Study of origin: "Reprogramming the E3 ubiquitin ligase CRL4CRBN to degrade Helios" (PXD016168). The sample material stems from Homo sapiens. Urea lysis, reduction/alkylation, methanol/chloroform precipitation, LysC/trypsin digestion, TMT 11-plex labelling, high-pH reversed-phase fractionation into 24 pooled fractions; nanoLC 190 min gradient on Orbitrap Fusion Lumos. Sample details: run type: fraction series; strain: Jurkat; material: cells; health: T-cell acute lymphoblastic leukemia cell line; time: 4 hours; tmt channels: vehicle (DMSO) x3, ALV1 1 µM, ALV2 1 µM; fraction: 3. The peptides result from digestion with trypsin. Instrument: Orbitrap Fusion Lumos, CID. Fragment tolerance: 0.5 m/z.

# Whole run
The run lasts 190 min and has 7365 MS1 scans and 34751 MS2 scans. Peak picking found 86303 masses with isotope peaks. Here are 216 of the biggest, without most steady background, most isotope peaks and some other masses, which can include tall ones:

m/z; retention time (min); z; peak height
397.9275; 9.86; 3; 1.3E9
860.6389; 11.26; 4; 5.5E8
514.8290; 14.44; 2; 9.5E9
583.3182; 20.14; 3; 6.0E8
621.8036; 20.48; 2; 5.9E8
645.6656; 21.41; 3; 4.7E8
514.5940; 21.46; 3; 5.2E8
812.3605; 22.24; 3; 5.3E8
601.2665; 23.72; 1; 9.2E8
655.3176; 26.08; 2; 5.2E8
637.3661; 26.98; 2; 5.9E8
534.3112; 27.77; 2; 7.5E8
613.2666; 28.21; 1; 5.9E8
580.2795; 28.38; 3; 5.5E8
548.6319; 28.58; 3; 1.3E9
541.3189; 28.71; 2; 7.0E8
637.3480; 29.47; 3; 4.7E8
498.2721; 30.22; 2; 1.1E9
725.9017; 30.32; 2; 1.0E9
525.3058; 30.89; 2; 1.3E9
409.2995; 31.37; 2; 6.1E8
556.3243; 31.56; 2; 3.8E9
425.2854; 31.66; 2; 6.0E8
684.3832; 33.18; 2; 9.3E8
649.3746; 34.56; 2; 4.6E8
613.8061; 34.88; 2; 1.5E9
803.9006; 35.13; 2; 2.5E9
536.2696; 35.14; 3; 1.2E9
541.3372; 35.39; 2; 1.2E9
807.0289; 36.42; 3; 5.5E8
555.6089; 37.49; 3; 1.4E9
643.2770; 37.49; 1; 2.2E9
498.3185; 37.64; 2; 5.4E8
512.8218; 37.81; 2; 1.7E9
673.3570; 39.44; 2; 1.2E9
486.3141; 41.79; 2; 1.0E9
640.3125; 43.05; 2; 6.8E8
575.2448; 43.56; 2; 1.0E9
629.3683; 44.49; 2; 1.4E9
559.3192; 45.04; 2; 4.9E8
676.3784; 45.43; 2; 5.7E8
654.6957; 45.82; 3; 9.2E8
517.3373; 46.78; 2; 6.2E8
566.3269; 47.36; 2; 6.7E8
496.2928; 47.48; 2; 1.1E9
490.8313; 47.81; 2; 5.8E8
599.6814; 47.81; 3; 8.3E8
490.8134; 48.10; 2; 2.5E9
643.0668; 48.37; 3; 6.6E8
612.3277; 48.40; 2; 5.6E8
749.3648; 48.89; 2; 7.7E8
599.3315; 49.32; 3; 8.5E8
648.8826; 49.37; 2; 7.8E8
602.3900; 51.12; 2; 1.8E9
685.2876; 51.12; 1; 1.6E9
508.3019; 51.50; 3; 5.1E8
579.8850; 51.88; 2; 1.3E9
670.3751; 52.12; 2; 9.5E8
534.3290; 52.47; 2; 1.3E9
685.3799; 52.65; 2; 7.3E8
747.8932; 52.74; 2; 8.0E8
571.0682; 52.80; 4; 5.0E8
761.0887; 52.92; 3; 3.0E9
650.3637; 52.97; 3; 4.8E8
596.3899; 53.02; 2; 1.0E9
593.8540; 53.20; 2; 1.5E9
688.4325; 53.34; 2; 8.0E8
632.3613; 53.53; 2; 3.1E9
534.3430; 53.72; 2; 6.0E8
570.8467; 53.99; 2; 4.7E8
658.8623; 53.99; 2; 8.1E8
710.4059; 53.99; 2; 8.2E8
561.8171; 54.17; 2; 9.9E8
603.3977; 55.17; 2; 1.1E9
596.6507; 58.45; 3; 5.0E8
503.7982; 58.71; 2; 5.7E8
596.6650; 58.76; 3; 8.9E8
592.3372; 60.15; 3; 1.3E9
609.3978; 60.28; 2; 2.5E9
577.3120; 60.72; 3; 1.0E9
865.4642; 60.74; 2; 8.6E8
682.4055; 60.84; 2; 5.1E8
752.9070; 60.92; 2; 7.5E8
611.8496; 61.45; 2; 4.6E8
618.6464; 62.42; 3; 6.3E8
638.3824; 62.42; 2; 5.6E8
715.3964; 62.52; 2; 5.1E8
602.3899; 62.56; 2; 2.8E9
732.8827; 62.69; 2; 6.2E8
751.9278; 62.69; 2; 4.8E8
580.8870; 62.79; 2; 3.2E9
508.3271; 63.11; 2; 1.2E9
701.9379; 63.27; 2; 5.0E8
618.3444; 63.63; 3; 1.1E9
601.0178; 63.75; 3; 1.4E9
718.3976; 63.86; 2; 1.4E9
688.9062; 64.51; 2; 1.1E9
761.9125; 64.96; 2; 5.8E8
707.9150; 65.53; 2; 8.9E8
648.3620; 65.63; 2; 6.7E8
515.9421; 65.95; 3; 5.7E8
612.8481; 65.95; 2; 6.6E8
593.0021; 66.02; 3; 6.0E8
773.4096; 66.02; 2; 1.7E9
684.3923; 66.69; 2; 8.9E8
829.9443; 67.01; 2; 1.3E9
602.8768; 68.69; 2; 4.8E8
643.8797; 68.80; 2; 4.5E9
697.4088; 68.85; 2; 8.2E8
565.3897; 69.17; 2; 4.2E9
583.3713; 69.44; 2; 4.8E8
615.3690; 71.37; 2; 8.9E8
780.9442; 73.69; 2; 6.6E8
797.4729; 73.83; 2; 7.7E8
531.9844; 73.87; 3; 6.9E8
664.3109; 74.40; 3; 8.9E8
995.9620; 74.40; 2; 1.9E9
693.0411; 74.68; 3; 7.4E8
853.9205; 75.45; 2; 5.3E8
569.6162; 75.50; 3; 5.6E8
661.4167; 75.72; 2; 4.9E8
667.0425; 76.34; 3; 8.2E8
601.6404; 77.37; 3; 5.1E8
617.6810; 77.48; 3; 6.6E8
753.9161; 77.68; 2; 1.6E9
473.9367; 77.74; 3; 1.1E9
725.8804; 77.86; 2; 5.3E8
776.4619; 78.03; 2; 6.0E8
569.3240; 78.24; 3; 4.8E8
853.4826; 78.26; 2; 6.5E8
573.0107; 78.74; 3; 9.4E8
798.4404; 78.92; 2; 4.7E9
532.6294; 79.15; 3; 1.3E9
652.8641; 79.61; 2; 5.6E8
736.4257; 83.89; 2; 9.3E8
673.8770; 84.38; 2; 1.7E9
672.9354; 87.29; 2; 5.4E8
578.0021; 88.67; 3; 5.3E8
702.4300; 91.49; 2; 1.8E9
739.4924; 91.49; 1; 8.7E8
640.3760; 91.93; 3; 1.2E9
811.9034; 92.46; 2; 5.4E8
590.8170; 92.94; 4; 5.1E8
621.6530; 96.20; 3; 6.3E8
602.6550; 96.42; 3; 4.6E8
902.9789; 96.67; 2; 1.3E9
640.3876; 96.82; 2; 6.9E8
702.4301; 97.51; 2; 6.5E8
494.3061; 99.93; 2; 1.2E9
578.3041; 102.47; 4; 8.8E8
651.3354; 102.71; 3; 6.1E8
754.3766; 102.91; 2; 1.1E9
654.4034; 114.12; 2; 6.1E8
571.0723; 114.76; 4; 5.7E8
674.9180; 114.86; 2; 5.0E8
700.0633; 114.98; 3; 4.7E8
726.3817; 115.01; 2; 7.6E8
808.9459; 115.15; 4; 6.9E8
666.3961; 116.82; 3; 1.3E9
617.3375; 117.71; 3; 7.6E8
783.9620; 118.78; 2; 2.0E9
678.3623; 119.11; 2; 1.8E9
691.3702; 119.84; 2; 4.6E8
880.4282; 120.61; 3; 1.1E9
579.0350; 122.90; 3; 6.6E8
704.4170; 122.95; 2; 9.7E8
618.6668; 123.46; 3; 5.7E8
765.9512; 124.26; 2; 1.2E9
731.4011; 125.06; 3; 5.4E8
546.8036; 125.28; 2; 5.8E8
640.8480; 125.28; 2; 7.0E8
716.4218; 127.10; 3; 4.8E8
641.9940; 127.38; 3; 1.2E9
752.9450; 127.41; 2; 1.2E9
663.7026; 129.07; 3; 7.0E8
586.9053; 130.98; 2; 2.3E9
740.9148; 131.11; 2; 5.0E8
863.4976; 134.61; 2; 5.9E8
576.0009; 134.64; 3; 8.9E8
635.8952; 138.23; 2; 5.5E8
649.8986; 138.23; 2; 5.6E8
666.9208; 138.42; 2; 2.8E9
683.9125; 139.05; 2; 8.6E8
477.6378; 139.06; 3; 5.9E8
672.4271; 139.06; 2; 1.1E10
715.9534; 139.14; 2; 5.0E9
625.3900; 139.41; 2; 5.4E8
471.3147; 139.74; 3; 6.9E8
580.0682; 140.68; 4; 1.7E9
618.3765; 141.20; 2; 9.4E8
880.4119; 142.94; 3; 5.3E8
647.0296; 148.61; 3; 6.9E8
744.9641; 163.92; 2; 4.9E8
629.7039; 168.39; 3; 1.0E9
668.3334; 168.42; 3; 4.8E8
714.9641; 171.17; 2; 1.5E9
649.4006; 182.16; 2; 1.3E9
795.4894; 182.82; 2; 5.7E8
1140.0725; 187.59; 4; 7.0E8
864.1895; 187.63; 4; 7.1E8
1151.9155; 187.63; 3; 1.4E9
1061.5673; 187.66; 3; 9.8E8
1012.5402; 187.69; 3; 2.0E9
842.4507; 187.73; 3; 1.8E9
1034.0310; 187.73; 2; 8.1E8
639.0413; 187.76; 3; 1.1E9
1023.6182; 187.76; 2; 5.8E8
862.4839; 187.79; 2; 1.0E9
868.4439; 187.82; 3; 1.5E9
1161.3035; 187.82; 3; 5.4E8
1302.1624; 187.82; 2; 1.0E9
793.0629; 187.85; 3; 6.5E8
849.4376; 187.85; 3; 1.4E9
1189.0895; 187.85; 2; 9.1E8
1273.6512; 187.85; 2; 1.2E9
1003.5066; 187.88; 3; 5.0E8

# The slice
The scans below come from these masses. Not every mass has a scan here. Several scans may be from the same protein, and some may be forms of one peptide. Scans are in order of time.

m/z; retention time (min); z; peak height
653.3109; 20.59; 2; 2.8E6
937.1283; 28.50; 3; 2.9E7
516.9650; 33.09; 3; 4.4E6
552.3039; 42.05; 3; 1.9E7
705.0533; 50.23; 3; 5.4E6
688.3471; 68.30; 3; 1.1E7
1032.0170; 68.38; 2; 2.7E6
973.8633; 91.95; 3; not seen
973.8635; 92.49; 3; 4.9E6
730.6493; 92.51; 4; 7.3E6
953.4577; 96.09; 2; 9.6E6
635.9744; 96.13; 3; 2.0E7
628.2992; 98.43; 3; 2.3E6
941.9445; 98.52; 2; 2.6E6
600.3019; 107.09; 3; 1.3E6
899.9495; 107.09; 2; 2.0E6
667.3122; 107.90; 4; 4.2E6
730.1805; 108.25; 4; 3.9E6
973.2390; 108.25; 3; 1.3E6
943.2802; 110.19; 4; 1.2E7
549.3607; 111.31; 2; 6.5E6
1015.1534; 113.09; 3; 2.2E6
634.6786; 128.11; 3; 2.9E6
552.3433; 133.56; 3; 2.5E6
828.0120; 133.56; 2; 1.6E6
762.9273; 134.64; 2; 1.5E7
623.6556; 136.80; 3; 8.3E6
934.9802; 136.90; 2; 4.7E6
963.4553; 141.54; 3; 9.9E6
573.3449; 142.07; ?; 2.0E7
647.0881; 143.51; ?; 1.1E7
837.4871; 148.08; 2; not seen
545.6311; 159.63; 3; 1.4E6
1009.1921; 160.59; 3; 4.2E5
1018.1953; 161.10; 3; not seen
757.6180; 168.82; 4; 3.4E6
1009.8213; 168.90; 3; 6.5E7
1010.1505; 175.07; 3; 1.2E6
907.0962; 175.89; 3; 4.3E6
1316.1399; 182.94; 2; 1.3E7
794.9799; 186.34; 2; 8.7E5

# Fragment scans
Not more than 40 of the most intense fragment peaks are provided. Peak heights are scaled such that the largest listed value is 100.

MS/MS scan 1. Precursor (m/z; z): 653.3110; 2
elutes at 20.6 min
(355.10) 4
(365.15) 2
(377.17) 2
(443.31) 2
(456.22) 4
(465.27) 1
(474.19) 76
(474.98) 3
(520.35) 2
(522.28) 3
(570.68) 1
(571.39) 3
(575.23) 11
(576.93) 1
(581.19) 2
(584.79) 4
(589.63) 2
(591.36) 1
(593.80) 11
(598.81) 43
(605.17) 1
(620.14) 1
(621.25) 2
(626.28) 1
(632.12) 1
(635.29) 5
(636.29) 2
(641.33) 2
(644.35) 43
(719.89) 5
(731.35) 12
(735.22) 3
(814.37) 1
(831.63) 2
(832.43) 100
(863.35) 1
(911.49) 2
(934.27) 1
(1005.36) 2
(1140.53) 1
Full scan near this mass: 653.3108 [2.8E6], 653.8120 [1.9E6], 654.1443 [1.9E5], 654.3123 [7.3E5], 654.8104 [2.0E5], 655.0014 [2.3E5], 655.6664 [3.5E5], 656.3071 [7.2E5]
What it could be:
#1 (+229.16)-AAAGAC(+57.02)TPPC(+57.02)T	0.99
Assignments:
y3 377.17
y4-H2O 456.22
y4 474.19
b5 571.39
y5 575.23
precursor-H2O++ 644.35
b6 731.35
y6 735.22
b7 832.43
b8-H2O 911.49

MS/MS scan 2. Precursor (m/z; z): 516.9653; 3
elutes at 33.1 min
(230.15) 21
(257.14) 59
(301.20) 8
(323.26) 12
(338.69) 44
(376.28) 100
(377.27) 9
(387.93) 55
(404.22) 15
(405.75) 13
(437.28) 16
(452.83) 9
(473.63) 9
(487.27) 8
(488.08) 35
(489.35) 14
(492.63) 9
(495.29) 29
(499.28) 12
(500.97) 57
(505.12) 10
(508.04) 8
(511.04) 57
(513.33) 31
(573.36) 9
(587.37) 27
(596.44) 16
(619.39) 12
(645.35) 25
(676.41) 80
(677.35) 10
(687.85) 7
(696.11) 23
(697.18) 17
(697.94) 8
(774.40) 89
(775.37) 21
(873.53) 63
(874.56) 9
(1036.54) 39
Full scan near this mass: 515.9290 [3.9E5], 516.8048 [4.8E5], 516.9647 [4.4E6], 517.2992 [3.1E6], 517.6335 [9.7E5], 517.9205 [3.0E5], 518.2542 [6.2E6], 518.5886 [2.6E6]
What it could be:
#1 (+229.16)-SSLQEVYHK(+229.16)	0.99
Assignments:
y2++ 257.14
b4++ 323.26
y3++ 338.69
y1 376.28
y1 M+1 377.27
b5++ 387.93
b2 404.22
b6++ 437.28
y5++ 452.83
a3 489.35
y2-H2O 495.29
b3-H2O 499.28
precursor-H2O+++ 511.04
y2 513.33
y7++ 573.36
b8++ 587.37
b4 645.35
y3 676.41
y3 M+1 677.35
b5 774.40
b6 873.53
b6 M+1 874.56
b7 1036.54

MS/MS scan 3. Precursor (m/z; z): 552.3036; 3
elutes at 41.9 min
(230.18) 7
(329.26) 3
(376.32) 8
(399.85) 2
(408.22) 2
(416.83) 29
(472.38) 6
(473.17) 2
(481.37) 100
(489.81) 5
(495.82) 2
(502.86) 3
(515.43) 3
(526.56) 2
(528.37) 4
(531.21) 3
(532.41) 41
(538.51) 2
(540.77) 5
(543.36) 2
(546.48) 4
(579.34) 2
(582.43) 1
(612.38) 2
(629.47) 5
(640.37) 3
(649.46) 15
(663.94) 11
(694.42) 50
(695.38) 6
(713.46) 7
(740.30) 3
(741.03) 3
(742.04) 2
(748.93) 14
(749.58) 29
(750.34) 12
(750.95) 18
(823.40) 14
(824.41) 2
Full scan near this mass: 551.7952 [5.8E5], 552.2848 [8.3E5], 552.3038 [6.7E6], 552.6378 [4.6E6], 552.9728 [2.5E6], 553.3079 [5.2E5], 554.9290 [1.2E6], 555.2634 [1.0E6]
What it could be:
#1 (+229.16)-VSYDEWNRK(+229.16)	0.99
Assignments:
b1 329.26
y1 376.32
y4++ 416.83
y5++ 481.37
y2-NH3 515.43
y2 532.41
precursor-H2O+++ 546.48
b3 579.34
y3-NH3 629.47
b8++ 640.37
y8++ 663.94
b4 694.42
b4 M+1 695.38
b5 823.40
b5 M+1 824.41

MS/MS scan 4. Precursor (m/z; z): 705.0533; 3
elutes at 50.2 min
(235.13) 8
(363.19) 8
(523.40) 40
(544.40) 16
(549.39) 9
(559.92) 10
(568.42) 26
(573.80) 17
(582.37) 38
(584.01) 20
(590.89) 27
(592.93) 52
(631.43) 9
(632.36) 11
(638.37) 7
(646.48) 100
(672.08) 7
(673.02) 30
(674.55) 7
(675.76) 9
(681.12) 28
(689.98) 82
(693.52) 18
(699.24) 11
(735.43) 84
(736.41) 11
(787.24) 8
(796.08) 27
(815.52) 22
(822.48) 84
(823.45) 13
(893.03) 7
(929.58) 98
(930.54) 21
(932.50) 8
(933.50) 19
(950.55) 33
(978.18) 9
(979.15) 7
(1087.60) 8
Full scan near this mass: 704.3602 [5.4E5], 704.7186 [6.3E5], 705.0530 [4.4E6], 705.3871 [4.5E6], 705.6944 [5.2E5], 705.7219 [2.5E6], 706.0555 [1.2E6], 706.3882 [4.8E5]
What it could be:
#1 (+229.16)-VSQSALNPHQSPDFK(+229.16)	0.99
Assignments:
y7+++ 363.19
y2 523.40
b3 544.40
b9-NH3++ or b9-H2O++ 573.80
b9++ 582.37
y8-H2O++ 584.01
y8++ 592.93
b4 631.43
y3 638.37
b10++ 646.48
a5 674.55
b11-H2O++ 681.12
b11++ 689.98
precursor-H2O+++ 699.24
y4 735.43
y4 M+1 736.41
b13++ 796.08
b6 815.52
y5 822.48
y5 M+1 823.45
y14++ 893.03
b7 929.58
b7 M+1 930.54
y6-H2O 932.50
y6-NH3 933.50
y6 950.55
y7 1087.60

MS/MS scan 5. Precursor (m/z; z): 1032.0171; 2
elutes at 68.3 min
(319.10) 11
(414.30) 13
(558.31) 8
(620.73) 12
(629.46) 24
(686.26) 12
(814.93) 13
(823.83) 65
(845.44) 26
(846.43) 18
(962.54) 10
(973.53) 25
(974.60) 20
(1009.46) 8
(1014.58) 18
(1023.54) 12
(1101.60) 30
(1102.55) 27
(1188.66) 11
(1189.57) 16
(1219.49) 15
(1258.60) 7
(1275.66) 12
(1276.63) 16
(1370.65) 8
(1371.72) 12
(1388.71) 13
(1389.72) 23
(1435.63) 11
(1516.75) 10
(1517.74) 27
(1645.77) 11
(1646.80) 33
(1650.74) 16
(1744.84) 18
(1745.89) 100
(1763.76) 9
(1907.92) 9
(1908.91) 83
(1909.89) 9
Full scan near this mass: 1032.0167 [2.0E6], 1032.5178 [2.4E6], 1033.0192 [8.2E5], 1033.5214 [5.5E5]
What it could be:
#1 (+229.16)-AIGSASEGAQSSLQEVYH	0.99
Assignments:
y2 319.10
b2 414.30
b4 558.31
b5 629.46
b7 845.44
y8 962.54
b9 973.53
b10 1101.60
b11 1188.66
b12-NH3 1258.60
b12 1275.66
b13-H2O 1370.65
b13-NH3 1371.72
b13 1388.71
b14 1516.75
b15 1645.77
b16 or y17-H2O 1744.84
y17-NH3 1745.89
b17 1907.92

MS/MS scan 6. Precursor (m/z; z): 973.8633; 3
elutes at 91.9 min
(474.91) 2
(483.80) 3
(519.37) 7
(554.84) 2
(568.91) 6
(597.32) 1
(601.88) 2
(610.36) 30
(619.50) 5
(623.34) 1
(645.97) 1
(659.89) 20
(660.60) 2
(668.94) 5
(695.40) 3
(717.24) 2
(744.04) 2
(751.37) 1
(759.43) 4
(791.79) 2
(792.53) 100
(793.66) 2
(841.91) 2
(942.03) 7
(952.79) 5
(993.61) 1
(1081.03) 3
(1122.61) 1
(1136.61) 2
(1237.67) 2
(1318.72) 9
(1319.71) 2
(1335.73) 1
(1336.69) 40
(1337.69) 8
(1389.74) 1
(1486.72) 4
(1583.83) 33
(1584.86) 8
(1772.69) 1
What it could be:
#1 (+229.16)-QQHQSQAVTVPPPGLESFPSQAK(+229.16)	0.99
Assignments:
b6++ 483.80
b7++ 519.37
b8++ 568.91
b9-H2O++ 610.36
b9++ 619.50
b3 623.34
b10-H2O++ 659.89
b10++ 668.94
y11++ 695.40
b11++ 717.24
y12++ 744.04
b4 751.37
y5 759.43
y13++ 792.53
y16++ 942.03
b18++ 1081.03
y8 1122.61
b8 1136.61
b9 1237.67
b10-H2O 1318.72
b10-H2O M+1 1319.71
b10 1336.69
b10 M+1 1337.69
y11 1389.74
y12 1486.72
y13 1583.83
y13 M+1 1584.86

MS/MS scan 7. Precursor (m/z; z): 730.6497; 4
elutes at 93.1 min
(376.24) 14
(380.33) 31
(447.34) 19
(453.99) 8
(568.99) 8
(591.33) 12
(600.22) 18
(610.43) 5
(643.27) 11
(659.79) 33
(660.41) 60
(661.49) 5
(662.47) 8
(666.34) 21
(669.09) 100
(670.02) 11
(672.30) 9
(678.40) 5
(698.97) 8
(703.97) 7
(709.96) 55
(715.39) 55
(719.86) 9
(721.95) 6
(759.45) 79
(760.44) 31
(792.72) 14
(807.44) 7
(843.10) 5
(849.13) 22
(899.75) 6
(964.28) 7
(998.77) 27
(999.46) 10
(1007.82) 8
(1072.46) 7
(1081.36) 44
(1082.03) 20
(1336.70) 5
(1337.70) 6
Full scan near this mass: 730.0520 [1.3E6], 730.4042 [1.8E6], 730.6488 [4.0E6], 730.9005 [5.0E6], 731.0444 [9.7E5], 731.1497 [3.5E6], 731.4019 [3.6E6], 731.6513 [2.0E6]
The same neutral mass as scan 6, in a different charge state. Recurring here: scan 6's b8++, b10, b10++, b18++, y5 and y13++.
What it could be:
#1 (+229.16)-QQHQSQAVTVPPPGLESFPSQAK(+229.16)	0.90
Assignments:
y1 376.24
y5++ 380.33
y2 447.34
y6++ 453.99
b8++ 568.99
y4 662.47
b10++ 669.09
y5 759.45
y5 M+1 760.44
y13++ 792.72
b14++ 843.10
b15++ 899.75
b16++ 964.28
b17-H2O++ 998.77
b17++ 1007.82
b18++ 1081.36
b10 1336.70

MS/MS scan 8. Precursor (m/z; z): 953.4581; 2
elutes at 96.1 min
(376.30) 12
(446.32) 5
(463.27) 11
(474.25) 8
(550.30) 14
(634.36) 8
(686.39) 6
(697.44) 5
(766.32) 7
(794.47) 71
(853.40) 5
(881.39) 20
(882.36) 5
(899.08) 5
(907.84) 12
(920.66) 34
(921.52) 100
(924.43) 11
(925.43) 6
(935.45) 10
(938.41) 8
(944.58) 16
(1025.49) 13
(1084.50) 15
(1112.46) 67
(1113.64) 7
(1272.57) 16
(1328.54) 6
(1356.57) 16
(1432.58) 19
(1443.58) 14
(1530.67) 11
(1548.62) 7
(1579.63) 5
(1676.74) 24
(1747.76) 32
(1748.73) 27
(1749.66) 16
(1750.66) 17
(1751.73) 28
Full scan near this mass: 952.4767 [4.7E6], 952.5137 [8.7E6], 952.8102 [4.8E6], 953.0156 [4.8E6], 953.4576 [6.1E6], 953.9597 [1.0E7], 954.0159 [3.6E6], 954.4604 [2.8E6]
What it could be:
#1 (+229.16)-PFC(+57.02)C(+57.02)SAC(+57.02)PFSSK(+229.16)	0.99
Assignments:
y1 376.30
y2 463.27
b2 474.25
y3 550.30
b3 634.36
y4 697.44
a4 766.32
y5 794.47
a5 853.40
b5 881.39
b5 M+1 882.36
a6 924.43
precursor-H2O++ 944.58
y7 1025.49
a7 1084.50
y8 or b7 1112.46
y9 1272.57
a9 1328.54
b9 1356.57
y10 1432.58
b10 1443.58
b11 1530.67
y11 1579.63

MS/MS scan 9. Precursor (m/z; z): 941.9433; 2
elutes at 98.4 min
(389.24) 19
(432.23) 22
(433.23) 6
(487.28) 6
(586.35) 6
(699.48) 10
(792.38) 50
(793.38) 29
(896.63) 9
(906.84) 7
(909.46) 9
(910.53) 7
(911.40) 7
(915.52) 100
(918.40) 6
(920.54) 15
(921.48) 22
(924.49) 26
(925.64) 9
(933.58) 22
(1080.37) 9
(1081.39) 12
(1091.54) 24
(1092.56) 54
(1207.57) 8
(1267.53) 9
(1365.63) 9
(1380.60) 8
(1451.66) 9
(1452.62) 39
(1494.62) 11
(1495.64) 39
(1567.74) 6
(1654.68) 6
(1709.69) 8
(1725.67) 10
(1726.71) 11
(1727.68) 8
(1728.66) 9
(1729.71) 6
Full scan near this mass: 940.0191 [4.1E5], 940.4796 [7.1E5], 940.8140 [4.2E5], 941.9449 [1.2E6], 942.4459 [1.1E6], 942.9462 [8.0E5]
What it could be:
#1 (+229.16)-SDSSADC(+57.02)QWLDTLR	0.90
Assignments:
y3 389.24
b2 432.23
b2 M+1 433.23
y4-NH3 487.28
b6 792.38
b6 M+1 793.38
b8 1080.37
y8 1091.54
y12 1451.66
b11 1494.62
a12 1567.74

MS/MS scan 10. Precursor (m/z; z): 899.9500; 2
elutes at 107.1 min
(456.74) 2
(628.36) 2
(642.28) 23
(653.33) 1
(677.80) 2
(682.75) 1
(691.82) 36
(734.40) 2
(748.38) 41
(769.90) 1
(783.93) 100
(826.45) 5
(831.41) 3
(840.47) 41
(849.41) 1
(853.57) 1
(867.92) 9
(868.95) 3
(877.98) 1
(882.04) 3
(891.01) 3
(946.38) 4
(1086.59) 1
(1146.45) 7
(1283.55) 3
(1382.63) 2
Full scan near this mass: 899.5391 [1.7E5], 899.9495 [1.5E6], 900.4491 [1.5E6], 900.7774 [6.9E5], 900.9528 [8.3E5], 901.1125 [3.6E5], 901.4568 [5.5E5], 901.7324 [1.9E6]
What it could be:
#1 (+229.16)-VEEEDDAEHVLALT	0.99
Assignments:
b9++ 642.28
y6 653.33
b10++ 691.82
b11++ 748.38
b12++ 783.93
b5 831.41
b13++ 840.47
precursor-H2O++ 891.01
b6 946.38
b8 1146.45
b9 1283.55
b10 1382.63

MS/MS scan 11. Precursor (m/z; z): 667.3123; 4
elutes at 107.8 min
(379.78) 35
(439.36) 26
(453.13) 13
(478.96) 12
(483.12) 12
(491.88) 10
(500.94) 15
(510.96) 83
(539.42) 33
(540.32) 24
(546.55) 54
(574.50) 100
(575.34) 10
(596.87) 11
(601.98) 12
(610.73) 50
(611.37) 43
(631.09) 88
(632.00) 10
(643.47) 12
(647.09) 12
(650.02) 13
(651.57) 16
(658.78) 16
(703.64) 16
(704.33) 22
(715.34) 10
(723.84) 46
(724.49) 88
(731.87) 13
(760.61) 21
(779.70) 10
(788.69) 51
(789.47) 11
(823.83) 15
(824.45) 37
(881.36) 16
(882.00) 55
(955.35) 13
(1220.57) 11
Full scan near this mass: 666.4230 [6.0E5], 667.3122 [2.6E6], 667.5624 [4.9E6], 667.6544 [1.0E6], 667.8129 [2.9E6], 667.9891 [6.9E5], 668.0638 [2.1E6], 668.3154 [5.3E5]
What it could be:
#1 (+229.16)-HEM(+15.99)DFDAEWLFENHDEK(+229.16)	0.99
Assignments:
b4++ 379.78
b5++ 453.13
y9+++ 483.12
y6++ 500.94
b6++ 510.96
b7++ 546.55
y7++ 574.50
b8-H2O++ 601.98
b8++ 610.73
y8++ 631.09
b3 643.47
b9++ 703.64
y9++ 723.84
b10++ 760.61
y10++ 788.69
y11++ 823.83
y12++ 881.36
b13++ or y13++ 955.35
b8 1220.57

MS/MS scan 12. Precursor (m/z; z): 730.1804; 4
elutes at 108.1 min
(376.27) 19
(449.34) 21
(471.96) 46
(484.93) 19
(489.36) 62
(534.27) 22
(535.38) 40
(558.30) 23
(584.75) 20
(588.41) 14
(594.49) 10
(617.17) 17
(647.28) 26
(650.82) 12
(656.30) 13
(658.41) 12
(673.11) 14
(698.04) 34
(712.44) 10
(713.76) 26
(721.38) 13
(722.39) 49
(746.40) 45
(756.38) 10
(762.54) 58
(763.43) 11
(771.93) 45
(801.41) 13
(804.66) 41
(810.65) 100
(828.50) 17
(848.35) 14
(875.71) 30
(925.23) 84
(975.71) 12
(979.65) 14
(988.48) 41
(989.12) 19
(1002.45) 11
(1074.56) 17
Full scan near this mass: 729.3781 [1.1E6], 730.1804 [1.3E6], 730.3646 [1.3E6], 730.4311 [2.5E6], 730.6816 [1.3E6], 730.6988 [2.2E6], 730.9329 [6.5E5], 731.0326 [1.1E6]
What it could be:
#1 (+229.16)-VQQALAGATPK(+229.16)PEPEPEQVIK(+229.16)	0.99
Assignments:
y1 376.27
y6++ 471.96
y2 489.36
y11+++ or y8++ 584.75
y3 588.41
y12+++ 617.17
y13+++ 650.82
b4 656.30
y10++ 698.04
b11++ 762.54
y5-NH3 828.50
b13++ 875.71
y12++ 925.23
y13++ 975.71
b15-H2O++ 979.65
b15++ 988.48

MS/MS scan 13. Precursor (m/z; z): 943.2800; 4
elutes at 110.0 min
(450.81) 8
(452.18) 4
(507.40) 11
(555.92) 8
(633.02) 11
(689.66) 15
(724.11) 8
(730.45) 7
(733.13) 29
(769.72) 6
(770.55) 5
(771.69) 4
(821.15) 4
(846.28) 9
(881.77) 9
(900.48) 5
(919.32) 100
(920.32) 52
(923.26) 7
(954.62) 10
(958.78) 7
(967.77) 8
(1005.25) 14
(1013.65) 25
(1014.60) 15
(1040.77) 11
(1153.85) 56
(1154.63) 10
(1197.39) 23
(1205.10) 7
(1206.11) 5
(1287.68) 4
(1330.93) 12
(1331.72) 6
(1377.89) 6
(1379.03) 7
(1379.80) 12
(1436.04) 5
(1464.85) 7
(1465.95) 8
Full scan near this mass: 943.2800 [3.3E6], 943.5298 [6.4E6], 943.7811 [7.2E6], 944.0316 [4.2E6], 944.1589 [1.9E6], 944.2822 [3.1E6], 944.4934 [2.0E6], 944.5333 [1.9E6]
What it could be:
#1 (+229.16)-SK(+229.16)PELPPGLSPEATAPVTPSRPEGGEPGLSK(+229.16)	0.99
Assignments:
b4++ 450.81
b5++ 507.40
b6++ 555.92
b8++ 633.02
b9++ 689.66
y5 730.45
b10++ 733.13
y21+++ 769.72
y14++ 821.15
b12++ 846.28
b13++ or y25-H2O+++ 881.77
b4 900.48
y16++ 919.32
y17++ 954.62
b15-H2O++ 958.78
b15++ 967.77
y18++ 1005.25
b5 1013.65
b5 M+1 1014.60
y19++ 1040.77
y21++ 1153.85
y22++ 1197.39
y25++ 1330.93
b9 1377.89
y26++ 1379.03
y27++ 1436.04
b10 1464.85
b10 M+1 1465.95

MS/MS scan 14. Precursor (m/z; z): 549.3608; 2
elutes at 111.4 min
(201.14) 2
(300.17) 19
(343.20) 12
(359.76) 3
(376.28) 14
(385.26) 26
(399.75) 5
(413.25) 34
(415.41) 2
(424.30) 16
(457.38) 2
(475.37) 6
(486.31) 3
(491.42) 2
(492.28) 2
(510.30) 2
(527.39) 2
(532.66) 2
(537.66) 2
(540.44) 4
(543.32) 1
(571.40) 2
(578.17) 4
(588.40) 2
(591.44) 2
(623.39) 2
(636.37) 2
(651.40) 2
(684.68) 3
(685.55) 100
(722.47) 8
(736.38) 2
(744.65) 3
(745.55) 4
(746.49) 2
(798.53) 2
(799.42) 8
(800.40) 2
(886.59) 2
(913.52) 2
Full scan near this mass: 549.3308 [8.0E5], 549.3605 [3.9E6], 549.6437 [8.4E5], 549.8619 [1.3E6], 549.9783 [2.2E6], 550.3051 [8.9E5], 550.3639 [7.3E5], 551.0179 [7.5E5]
What it could be:
#1 ALDIPLVK(+229.16)	0.99
Assignments:
b3 300.17
y4++ 343.20
y1 376.28
a4 385.26
y5++ 399.75
b4 413.25
y2 475.37
b5 510.30
precursor-H2O++ 540.44
y3 588.40
b6 623.39
y4 685.55
b7 722.47

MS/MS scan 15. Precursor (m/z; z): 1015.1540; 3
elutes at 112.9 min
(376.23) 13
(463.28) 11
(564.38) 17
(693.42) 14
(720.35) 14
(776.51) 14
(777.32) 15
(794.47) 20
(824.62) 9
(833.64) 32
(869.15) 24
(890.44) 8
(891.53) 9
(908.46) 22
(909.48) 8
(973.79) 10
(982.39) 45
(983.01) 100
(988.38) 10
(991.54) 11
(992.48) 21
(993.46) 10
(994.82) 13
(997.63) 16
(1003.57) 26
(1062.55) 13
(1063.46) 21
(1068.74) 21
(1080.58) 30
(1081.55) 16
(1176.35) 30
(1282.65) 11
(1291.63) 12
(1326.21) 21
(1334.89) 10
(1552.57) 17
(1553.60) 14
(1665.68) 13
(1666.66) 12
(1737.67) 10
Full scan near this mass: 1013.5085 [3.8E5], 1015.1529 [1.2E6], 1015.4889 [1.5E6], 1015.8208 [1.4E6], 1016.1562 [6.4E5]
What it could be:
#1 (+229.16)-NDDDSSEAM(+15.99)NDILAQVATNTETSK(+229.16)	0.99
Assignments:
y1 376.23
y2 463.28
y3 564.38
y4 693.42
b11++ 720.35
y5 794.47
b13-H2O++ 824.62
b13++ 833.64
b14++ 869.15
y6-H2O 890.44
y6-NH3 891.53
y6 908.46
y6 M+1 909.48
b16++ 982.39
b7 or y7-NH3 992.48
y8-H2O 1062.55
b8 1063.46
b18++ 1068.74
y8 1080.58
y8 M+1 1081.55
b20++ 1176.35
b23++ 1334.89
b12 1552.57
b12 M+1 1553.60
b13 1665.68
b13 M+1 1666.66

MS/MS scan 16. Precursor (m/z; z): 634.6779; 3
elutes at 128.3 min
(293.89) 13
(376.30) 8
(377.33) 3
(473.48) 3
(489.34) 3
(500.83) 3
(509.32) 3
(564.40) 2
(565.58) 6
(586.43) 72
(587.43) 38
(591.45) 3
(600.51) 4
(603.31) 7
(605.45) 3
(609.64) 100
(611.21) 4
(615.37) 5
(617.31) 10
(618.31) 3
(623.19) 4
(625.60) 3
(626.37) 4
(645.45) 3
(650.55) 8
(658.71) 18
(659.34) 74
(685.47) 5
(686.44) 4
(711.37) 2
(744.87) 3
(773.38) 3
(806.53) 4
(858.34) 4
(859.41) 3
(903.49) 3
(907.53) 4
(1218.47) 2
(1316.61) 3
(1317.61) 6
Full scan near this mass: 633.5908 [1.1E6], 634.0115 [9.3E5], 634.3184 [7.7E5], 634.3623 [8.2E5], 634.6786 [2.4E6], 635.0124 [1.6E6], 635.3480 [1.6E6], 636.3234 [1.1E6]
What it could be:
#1 (+229.16)-SC(+57.02)SFFSSNAVPLK(+229.16)	0.99
Assignments:
y3++ 293.89
y1 376.30
y1 M+1 377.33
b6++ 473.48
y2 489.34
b3 564.40
y3 586.43
b9-H2O++ 600.51
b9++ 609.64
b10++ 658.71
y4 685.47
b4 711.37
b5 858.34
b5 M+1 859.41
b10 1316.61

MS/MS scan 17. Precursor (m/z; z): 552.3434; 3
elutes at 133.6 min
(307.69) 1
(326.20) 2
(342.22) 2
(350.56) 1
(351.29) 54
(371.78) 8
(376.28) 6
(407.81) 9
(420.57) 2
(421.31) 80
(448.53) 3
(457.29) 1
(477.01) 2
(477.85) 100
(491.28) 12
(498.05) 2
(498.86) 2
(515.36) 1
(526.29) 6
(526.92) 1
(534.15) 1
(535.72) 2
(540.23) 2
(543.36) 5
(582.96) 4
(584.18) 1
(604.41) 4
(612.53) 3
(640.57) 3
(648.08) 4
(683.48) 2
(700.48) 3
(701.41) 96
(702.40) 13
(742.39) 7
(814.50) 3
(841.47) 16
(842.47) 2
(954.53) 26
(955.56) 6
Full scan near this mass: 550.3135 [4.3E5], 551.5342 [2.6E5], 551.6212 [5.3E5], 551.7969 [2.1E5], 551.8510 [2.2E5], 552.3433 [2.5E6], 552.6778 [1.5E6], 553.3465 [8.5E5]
What it could be:
#1 (+229.16)-DVAVQVLPLDK(+229.16)	0.99
Assignments:
y4++ 351.29
b5++ 371.78
y1 376.28
y5++ 407.81
b6++ 421.31
b7++ 477.85
y2 491.28
b8++ 526.29
b9++ 582.96
y3 604.41
b10++ 640.57
y4 701.41
y4 M+1 702.40
b5 742.39
y5 814.50
b6 841.47
b6 M+1 842.47
b7 954.53
b7 M+1 955.56

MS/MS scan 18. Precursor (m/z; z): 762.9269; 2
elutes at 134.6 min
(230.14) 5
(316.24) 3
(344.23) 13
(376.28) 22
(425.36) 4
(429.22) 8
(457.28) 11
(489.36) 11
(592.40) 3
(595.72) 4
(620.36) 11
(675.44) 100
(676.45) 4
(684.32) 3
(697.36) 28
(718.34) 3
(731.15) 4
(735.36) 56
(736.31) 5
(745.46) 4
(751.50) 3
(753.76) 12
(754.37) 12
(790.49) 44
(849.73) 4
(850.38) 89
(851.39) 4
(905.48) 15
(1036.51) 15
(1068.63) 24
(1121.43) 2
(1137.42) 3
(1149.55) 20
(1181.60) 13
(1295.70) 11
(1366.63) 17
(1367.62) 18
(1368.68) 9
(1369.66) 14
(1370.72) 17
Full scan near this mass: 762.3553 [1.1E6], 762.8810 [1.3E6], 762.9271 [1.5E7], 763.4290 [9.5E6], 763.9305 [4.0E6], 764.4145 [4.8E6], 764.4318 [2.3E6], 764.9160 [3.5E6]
What it could be:
#1 (+229.16)-NLYDDWLK(+229.16)	0.99
Assignments:
a1 316.24
b1 344.23
y1 376.28
a2 429.22
b2 457.28
y2 489.36
a3 592.40
b3 620.36
y3 675.44
y3 M+1 676.45
b4-NH3 718.34
b4 735.36
b4 M+1 736.31
precursor-H2O++ 753.76
y4 790.49
b5 850.38
b5 M+1 851.39
y5 905.48
b6 1036.51
y6 1068.63
b7 1149.55
y7 1181.60

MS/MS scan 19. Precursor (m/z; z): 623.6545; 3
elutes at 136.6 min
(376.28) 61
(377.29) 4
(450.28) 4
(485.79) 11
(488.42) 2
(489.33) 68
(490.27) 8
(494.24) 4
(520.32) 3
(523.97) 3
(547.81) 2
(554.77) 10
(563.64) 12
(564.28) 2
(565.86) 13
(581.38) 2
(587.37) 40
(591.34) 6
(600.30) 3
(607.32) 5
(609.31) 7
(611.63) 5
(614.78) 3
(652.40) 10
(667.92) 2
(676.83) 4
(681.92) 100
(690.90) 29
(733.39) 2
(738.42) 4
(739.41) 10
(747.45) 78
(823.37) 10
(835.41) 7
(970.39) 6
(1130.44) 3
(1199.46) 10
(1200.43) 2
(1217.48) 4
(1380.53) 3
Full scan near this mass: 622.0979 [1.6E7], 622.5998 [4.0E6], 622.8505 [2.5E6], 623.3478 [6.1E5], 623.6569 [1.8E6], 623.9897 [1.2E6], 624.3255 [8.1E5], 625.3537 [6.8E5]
What it could be:
#1 (+229.16)-YDVSEFC(+57.02)SYIK(+229.16)	0.99
Assignments:
y1 376.28
y1 M+1 377.29
y5++ 450.28
b6++ 485.79
y2 489.33
y6++ 523.97
b7++ 565.86
b8-H2O++ 600.30
b3 607.32
b8++ 609.31
y3 652.40
b9++ 690.90
b10-H2O++ 738.42
y4 739.41
b10++ 747.45
b5 823.37
b6 970.39
b7 1130.44
b8-H2O 1199.46
b8-H2O M+1 1200.43
b8 1217.48
b9 1380.53

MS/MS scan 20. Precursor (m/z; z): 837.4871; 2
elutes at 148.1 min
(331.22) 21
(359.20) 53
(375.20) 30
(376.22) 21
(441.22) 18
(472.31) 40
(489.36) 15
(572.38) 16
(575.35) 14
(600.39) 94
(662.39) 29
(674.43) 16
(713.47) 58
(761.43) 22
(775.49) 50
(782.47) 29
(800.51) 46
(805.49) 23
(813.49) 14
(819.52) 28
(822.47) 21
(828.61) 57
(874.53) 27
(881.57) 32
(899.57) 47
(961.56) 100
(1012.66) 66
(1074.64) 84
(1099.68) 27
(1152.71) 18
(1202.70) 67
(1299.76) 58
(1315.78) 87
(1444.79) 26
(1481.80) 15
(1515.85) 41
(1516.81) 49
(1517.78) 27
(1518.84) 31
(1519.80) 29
What it could be:
#1 (+229.16)-ELQLSVLSAESLR	0.99
Assignments:
a1 331.22
b1 359.20
y3 375.20
b2 472.31
a3 572.38
y5 575.35
b3 600.39
y6 662.39
b4 713.47
y7 775.49
b5-H2O 782.47
b5 800.51
precursor-H2O++ 828.61
y8 874.53
b6-H2O 881.57
b6 899.57
y9 961.56
b7 1012.66
y10 1074.64
b8 1099.68
b9-H2O 1152.71
y11 1202.70
b10 1299.76
y12 1315.78
b12-H2O 1481.80

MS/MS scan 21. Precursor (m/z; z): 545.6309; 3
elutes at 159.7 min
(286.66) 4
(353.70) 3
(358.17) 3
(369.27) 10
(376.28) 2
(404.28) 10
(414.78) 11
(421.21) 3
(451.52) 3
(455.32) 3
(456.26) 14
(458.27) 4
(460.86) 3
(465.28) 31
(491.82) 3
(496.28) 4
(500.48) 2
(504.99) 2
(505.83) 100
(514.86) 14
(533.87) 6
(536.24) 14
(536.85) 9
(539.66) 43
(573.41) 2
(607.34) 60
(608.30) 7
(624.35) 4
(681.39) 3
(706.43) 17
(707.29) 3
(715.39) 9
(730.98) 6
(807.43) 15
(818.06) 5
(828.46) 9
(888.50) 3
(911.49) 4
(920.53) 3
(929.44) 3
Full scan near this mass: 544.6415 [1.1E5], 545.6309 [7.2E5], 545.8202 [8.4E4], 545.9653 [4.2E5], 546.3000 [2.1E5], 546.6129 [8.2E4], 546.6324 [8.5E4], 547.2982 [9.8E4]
What it could be:
#1 (+229.16)-EVPC(+57.02)LTVADFVR	0.99
Assignments:
y6++ 353.70
y7++ or y3-NH3 404.28
b5++ 414.78
y3 421.21
b6-H2O++ 456.26
b2 458.27
y8++ 460.86
b6++ 465.28
b7-H2O++ 505.83
b7++ 514.86
y4 536.24
precursor-H2O+++ 539.66
y5 607.34
y5 M+1 608.30
b10++ 681.39
y6 706.43
y6 M+1 707.29
b4 715.39
b11++ 730.98
y7 807.43
b5 828.46
b6-H2O 911.49
y8 920.53
b6 929.44

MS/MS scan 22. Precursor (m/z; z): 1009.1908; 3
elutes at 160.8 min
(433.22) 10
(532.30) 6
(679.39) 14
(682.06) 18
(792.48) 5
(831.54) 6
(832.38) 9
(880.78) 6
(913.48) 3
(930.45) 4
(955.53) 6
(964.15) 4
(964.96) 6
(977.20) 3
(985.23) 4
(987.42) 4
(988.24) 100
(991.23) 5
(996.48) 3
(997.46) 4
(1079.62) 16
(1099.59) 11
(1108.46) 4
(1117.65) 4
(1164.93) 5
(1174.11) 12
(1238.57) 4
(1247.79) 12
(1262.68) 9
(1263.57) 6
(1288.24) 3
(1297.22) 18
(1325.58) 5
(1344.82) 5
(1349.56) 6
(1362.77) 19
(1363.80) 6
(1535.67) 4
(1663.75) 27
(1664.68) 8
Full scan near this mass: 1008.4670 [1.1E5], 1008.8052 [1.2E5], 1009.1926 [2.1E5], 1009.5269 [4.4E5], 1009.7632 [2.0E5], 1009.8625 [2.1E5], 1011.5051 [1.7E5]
What it could be:
#1 (+229.16)-YGGPPPDSVYSGQ(+0.98)QPSVGTEIFVGK(+229.16)	0.70
#2 (+229.16)-YGGPPPDSVYSGQQ(+0.98)PSVGTEIFVGK(+229.16)	0.25
Positional isomers that this scan does not fully resolve.
Assignments, taking the likeliest candidate:
y2 433.22
y3 532.30
y4 679.39
y11++ 682.06
y5 792.48
b14++ 832.38
b15++ 880.78
b7 913.48
y16++ 964.15
b17-H2O++ 964.96
y8 1079.62
b9 1099.59
b20-H2O++ 1108.46
b20++ 1117.65
b21++ 1174.11
b22-H2O++ 1238.57
b22++ or y10-H2O 1247.79
b10 1262.68
b10 M+1 1263.57
b23-H2O++ 1288.24
b23++ 1297.22
b24++ 1325.58
y11-H2O 1344.82
b11 1349.56
y11 1362.77
y11 M+1 1363.80
b13 1535.67
b14 1663.75
b14 M+1 1664.68

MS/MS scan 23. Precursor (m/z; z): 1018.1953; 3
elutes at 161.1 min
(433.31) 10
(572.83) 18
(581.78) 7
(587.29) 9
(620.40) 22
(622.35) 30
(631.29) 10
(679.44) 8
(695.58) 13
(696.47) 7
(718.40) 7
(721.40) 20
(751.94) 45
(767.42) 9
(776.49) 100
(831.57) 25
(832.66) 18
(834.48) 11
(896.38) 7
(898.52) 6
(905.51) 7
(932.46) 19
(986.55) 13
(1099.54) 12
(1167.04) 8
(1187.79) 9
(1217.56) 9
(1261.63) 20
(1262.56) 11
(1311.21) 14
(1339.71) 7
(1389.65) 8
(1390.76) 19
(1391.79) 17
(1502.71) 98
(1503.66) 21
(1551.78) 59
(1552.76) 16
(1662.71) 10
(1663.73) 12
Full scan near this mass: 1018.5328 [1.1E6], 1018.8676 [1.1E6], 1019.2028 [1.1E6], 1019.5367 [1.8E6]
What it could be:
#1 (+229.16)-YGGPPPDSVYSGQQPS(+27.99)VGTEIFVGK(+229.16)	0.25
#2 (+229.16)-YGGPPPDSVYSGQQPSVGT(+27.99)EIFVGK(+229.16)	0.10
#3 other	0.65
Positional isomers that this scan does not fully resolve.
Assignments, taking the likeliest candidate:
y2 433.31
y4 679.44
b9 1099.54
b21++ 1187.79
y11 1390.76
y11 M+1 1391.79
b14 1662.71
b14 M+1 1663.73

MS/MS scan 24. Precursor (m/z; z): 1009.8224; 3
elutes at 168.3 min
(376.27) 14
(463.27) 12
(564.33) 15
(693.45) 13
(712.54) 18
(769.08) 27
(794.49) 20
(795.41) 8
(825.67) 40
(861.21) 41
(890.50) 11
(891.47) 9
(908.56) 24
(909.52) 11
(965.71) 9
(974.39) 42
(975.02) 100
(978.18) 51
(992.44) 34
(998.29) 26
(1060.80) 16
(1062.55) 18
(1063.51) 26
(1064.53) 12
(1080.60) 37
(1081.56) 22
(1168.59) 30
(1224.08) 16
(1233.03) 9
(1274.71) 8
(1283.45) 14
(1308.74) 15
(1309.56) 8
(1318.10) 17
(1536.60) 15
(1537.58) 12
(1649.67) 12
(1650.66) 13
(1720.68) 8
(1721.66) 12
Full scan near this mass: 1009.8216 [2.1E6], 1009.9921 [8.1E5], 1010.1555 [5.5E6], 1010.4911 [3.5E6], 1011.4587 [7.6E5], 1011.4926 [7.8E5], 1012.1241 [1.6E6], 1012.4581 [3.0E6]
Compared with scan 15, this peptide measures about 15.99 Da lighter. The peaks in common include that scan's b8, y1, y2, y3, y4, y5, y6 and y8. Shifted by that mass, divided by the ion's charge: that scan's b11++ to 712.54, b12 to 1536.60, b13 to 1649.67, b13++ to 825.67, b14++ to 861.21.
What it could be:
#1 (+229.16)-NDDDSSEAMNDILAQVATNTETSK(+229.16)	0.99
Assignments:
y1 376.27
y2 463.27
y3 564.33
y4 693.45
b11++ 712.54
b12++ 769.08
y5 794.49
y5 M+1 795.41
b13++ 825.67
b14++ 861.21
y6-H2O 890.50
y6 908.56
y6 M+1 909.52
b16-H2O++ 965.71
b16++ or b7-H2O 974.39
b7 992.44
b18++ 1060.80
y8-H2O 1062.55
b8 1063.51
b8 M+1 1064.53
y8 1080.60
y8 M+1 1081.56
b21++ 1233.03
b22++ 1283.45
b12 1536.60
b12 M+1 1537.58
b13 1649.67
b13 M+1 1650.66
b14 1720.68

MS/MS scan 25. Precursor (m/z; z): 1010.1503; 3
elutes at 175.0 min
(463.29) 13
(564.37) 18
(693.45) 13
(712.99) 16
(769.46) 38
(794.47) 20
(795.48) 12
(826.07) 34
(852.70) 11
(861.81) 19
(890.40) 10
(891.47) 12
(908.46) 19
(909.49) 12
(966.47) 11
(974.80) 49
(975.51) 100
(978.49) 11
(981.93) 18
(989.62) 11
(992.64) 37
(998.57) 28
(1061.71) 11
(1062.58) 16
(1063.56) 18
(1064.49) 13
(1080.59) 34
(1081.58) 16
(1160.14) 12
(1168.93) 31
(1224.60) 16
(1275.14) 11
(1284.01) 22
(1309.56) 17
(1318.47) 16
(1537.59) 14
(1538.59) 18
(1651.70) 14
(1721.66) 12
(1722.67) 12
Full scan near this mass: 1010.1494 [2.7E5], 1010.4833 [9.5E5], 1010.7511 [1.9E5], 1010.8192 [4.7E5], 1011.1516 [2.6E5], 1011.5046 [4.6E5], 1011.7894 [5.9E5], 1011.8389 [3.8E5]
Against scan 24, the neutral mass is about 0.98 Da heavier. Shared peaks include that scan's b12++, b13++, y2, y3, y4, y5, y6 and y8.
What it could be:
#1 (+229.16)-N(+0.98)DDDSSEAMNDILAQVATNTETSK(+229.16)	0.55
#2 (+229.16)-NDDDSSEAMN(+0.98)DILAQVATNTETSK(+229.16)	0.30
#3 other	0.15
Positional isomers that this scan does not fully resolve.
Assignments, taking the likeliest candidate:
y2 463.29
y3 564.37
y4 693.45
b11++ 712.99
b12++ 769.46
y5 794.47
y5 M+1 795.48
b13++ 826.07
b14++ 861.81
y6-H2O 890.40
y6-NH3 891.47
y6 908.46
y6 M+1 909.49
b16++ 974.80
y8-H2O 1062.58
y8-NH3 1063.56
y8 1080.59
y8 M+1 1081.58
b20++ 1168.93
b22++ 1284.01
b10 1309.56
b12 1537.59
b14 1721.66
b14 M+1 1722.67

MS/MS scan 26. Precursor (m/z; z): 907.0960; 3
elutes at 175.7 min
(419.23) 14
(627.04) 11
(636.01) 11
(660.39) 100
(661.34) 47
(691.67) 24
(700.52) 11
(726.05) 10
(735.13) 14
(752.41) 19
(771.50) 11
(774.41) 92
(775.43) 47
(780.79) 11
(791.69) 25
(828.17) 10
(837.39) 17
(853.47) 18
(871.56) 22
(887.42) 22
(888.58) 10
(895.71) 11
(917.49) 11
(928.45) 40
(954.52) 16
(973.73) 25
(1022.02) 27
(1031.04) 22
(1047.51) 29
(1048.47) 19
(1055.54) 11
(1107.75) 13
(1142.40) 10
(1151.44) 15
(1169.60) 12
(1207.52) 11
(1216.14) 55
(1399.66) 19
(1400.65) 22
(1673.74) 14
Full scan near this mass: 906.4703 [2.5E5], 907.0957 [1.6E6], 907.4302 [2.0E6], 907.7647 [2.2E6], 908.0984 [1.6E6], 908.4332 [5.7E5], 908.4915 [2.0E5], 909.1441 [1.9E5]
What it could be:
#1 (+229.16)-YDPFTTTNTEC(+57.02)LC(+57.02)INPGSFPR	0.99
Assignments:
y3 419.23
b9++ 636.01
y6 660.39
y6 M+1 661.34
b10++ 700.52
b4 752.41
b11-H2O++ 771.50
y7 774.41
y7 M+1 775.43
b11++ 780.79
b12-H2O++ 828.17
b5 853.47
y8 887.42
y8 M+1 888.58
b6 954.52
b14++ 973.73
y9 1047.51
y9 M+1 1048.47
b7 1055.54
b17++ 1107.75
b18++ or b8-H2O 1151.44
b8 1169.60
b10 1399.66

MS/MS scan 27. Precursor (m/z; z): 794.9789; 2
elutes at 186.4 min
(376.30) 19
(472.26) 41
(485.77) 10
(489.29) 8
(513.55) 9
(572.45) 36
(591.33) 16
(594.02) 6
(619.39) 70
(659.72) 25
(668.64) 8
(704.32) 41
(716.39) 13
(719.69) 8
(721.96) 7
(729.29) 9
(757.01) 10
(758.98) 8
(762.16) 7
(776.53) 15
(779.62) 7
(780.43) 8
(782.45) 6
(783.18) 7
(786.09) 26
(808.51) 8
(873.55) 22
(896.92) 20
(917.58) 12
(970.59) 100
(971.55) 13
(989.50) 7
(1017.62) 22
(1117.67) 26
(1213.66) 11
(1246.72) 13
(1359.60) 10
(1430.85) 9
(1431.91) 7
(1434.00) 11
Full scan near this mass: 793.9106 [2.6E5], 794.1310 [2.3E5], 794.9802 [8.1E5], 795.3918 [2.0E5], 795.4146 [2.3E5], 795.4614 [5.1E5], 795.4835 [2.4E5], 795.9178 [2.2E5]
What it could be:
#1 (+229.16)-LEFPPGFPVK(+229.16)	0.99
Assignments:
y1 376.30
b2 472.26
y7++ 485.77
y3 572.45
a3 591.33
b3 619.39
b4 716.39
y5 776.53
precursor-H2O++ 786.09
y6 873.55
y7 970.59
y7 M+1 971.55
a7 989.50
b7 1017.62
y8 1117.67
b9 1213.66
y9 1246.72

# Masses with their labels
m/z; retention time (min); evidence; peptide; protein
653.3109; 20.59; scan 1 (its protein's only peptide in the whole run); (+229.16)-AAAGAC(+57.02)TPPC(+57.02)T; NSUN5 (rests on one peptide)
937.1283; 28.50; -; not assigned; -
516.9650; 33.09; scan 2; (+229.16)-SSLQEVYHK(+229.16); PSMA5
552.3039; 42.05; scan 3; (+229.16)-VSYDEWNRK(+229.16); AGL
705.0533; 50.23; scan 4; (+229.16)-VSQSALNPHQSPDFK(+229.16); MAP3K20
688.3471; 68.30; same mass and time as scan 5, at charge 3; (+229.16)-AIGSASEGAQSSLQEVYH; PSMA5
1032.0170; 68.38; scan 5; (+229.16)-AIGSASEGAQSSLQEVYH; PSMA5
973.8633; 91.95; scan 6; (+229.16)-QQHQSQAVTVPPPGLESFPSQAK(+229.16); UBAP2
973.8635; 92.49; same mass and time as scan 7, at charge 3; (+229.16)-QQHQSQAVTVPPPGLESFPSQAK(+229.16); UBAP2
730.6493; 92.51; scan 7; (+229.16)-QQHQSQAVTVPPPGLESFPSQAK(+229.16); UBAP2
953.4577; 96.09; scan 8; (+229.16)-PFC(+57.02)C(+57.02)SAC(+57.02)PFSSK(+229.16); ADNP
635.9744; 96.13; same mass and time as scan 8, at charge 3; (+229.16)-PFC(+57.02)C(+57.02)SAC(+57.02)PFSSK(+229.16); ADNP
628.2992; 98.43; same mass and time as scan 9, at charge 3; (+229.16)-SDSSADC(+57.02)QWLDTLR; MAP3K20
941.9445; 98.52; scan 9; (+229.16)-SDSSADC(+57.02)QWLDTLR; MAP3K20
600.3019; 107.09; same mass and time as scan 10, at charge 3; (+229.16)-VEEEDDAEHVLALT; NPM3
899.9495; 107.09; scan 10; (+229.16)-VEEEDDAEHVLALT; NPM3
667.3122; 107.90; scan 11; (+229.16)-HEM(+15.99)DFDAEWLFENHDEK(+229.16); ADNP
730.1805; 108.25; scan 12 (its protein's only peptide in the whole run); (+229.16)-VQQALAGATPK(+229.16)PEPEPEQVIK(+229.16); DTX2 (rests on one peptide)
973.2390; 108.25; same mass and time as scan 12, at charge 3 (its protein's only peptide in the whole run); (+229.16)-VQQALAGATPK(+229.16)PEPEPEQVIK(+229.16); DTX2 (rests on one peptide)
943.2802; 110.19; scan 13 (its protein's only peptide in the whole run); (+229.16)-SK(+229.16)PELPPGLSPEATAPVTPSRPEGGEPGLSK(+229.16); PYM1 (rests on one peptide)
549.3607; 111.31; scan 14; ALDIPLVK(+229.16); PRPF8
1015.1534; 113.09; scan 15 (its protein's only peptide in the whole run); (+229.16)-NDDDSSEAM(+15.99)NDILAQVATNTETSK(+229.16); AP1G1 (rests on one peptide)
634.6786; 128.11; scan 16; (+229.16)-SC(+57.02)SFFSSNAVPLK(+229.16); PIK3C2A
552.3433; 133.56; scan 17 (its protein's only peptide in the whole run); (+229.16)-DVAVQVLPLDK(+229.16); KIAA0586 (rests on one peptide)
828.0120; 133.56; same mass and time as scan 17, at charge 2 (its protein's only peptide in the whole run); (+229.16)-DVAVQVLPLDK(+229.16); KIAA0586 (rests on one peptide)
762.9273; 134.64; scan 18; (+229.16)-NLYDDWLK(+229.16); PRPF8
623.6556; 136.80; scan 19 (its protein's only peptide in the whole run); (+229.16)-YDVSEFC(+57.02)SYIK(+229.16); CDCA2 (rests on one peptide)
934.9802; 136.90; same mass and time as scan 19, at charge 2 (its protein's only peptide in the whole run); (+229.16)-YDVSEFC(+57.02)SYIK(+229.16); CDCA2 (rests on one peptide)
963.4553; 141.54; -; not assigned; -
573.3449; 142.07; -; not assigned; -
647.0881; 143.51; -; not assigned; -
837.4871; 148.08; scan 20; (+229.16)-ELQLSVLSAESLR; PIK3C2A
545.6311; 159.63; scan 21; (+229.16)-EVPC(+57.02)LTVADFVR; PEAK1
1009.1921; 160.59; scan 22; (+229.16)-YGGPPPDSVYSGQ(+0.98)QPSVGTEIFVGK(+229.16) (site uncertain); SYNCRIP
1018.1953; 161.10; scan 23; (+229.16)-YGGPPPDSVYSGQQPS(+27.99)VGTEIFVGK(+229.16) (only a guess); SYNCRIP, if the peptide is right
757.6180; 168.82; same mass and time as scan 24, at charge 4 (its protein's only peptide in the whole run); (+229.16)-NDDDSSEAMNDILAQVATNTETSK(+229.16); AP1G1 (rests on one peptide)
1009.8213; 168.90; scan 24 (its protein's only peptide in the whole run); (+229.16)-NDDDSSEAMNDILAQVATNTETSK(+229.16); AP1G1 (rests on one peptide)
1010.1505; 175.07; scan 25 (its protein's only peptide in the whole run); (+229.16)-N(+0.98)DDDSSEAMNDILAQVATNTETSK(+229.16) (site uncertain); AP1G1 (rests on one peptide)
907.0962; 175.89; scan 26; (+229.16)-YDPFTTTNTEC(+57.02)LC(+57.02)INPGSFPR; POLE2
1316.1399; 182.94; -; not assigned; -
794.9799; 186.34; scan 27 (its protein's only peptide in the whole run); (+229.16)-LEFPPGFPVK(+229.16); ANKRD13A (rests on one peptide)

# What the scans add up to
- Scans 2 and 5: 2 peptides of Proteasome subunit alpha type-5 (PSMA5, P28066). These scans cover residues 169-187 of its 241 residues.
- Scans 4 and 9: 2 peptides of Mitogen-activated protein kinase kinase kinase 20 (MAP3K20, Q9NYL2). These scans cover residues 565-578 and 717-731 of its 800 residues.
- Scans 8 and 11: 2 peptides of Activity-dependent neuroprotector homeobox protein (ADNP, Q9H2P0). These scans cover residues 73-84 and 836-852 of its 1102 residues.
- Scans 14 and 18: 2 peptides of Pre-mRNA-processing-splicing factor 8 (PRPF8, Q6P2Q9). These scans cover residues 421-428 and 1918-1925 of its 2335 residues.
- Scans 16 and 20: 2 peptides of Phosphatidylinositol 4-phosphate 3-kinase C2 domain-containing subunit alpha (PIK3C2A, O00443). These scans cover residues 1108-1120 and 1641-1653 of its 1686 residues.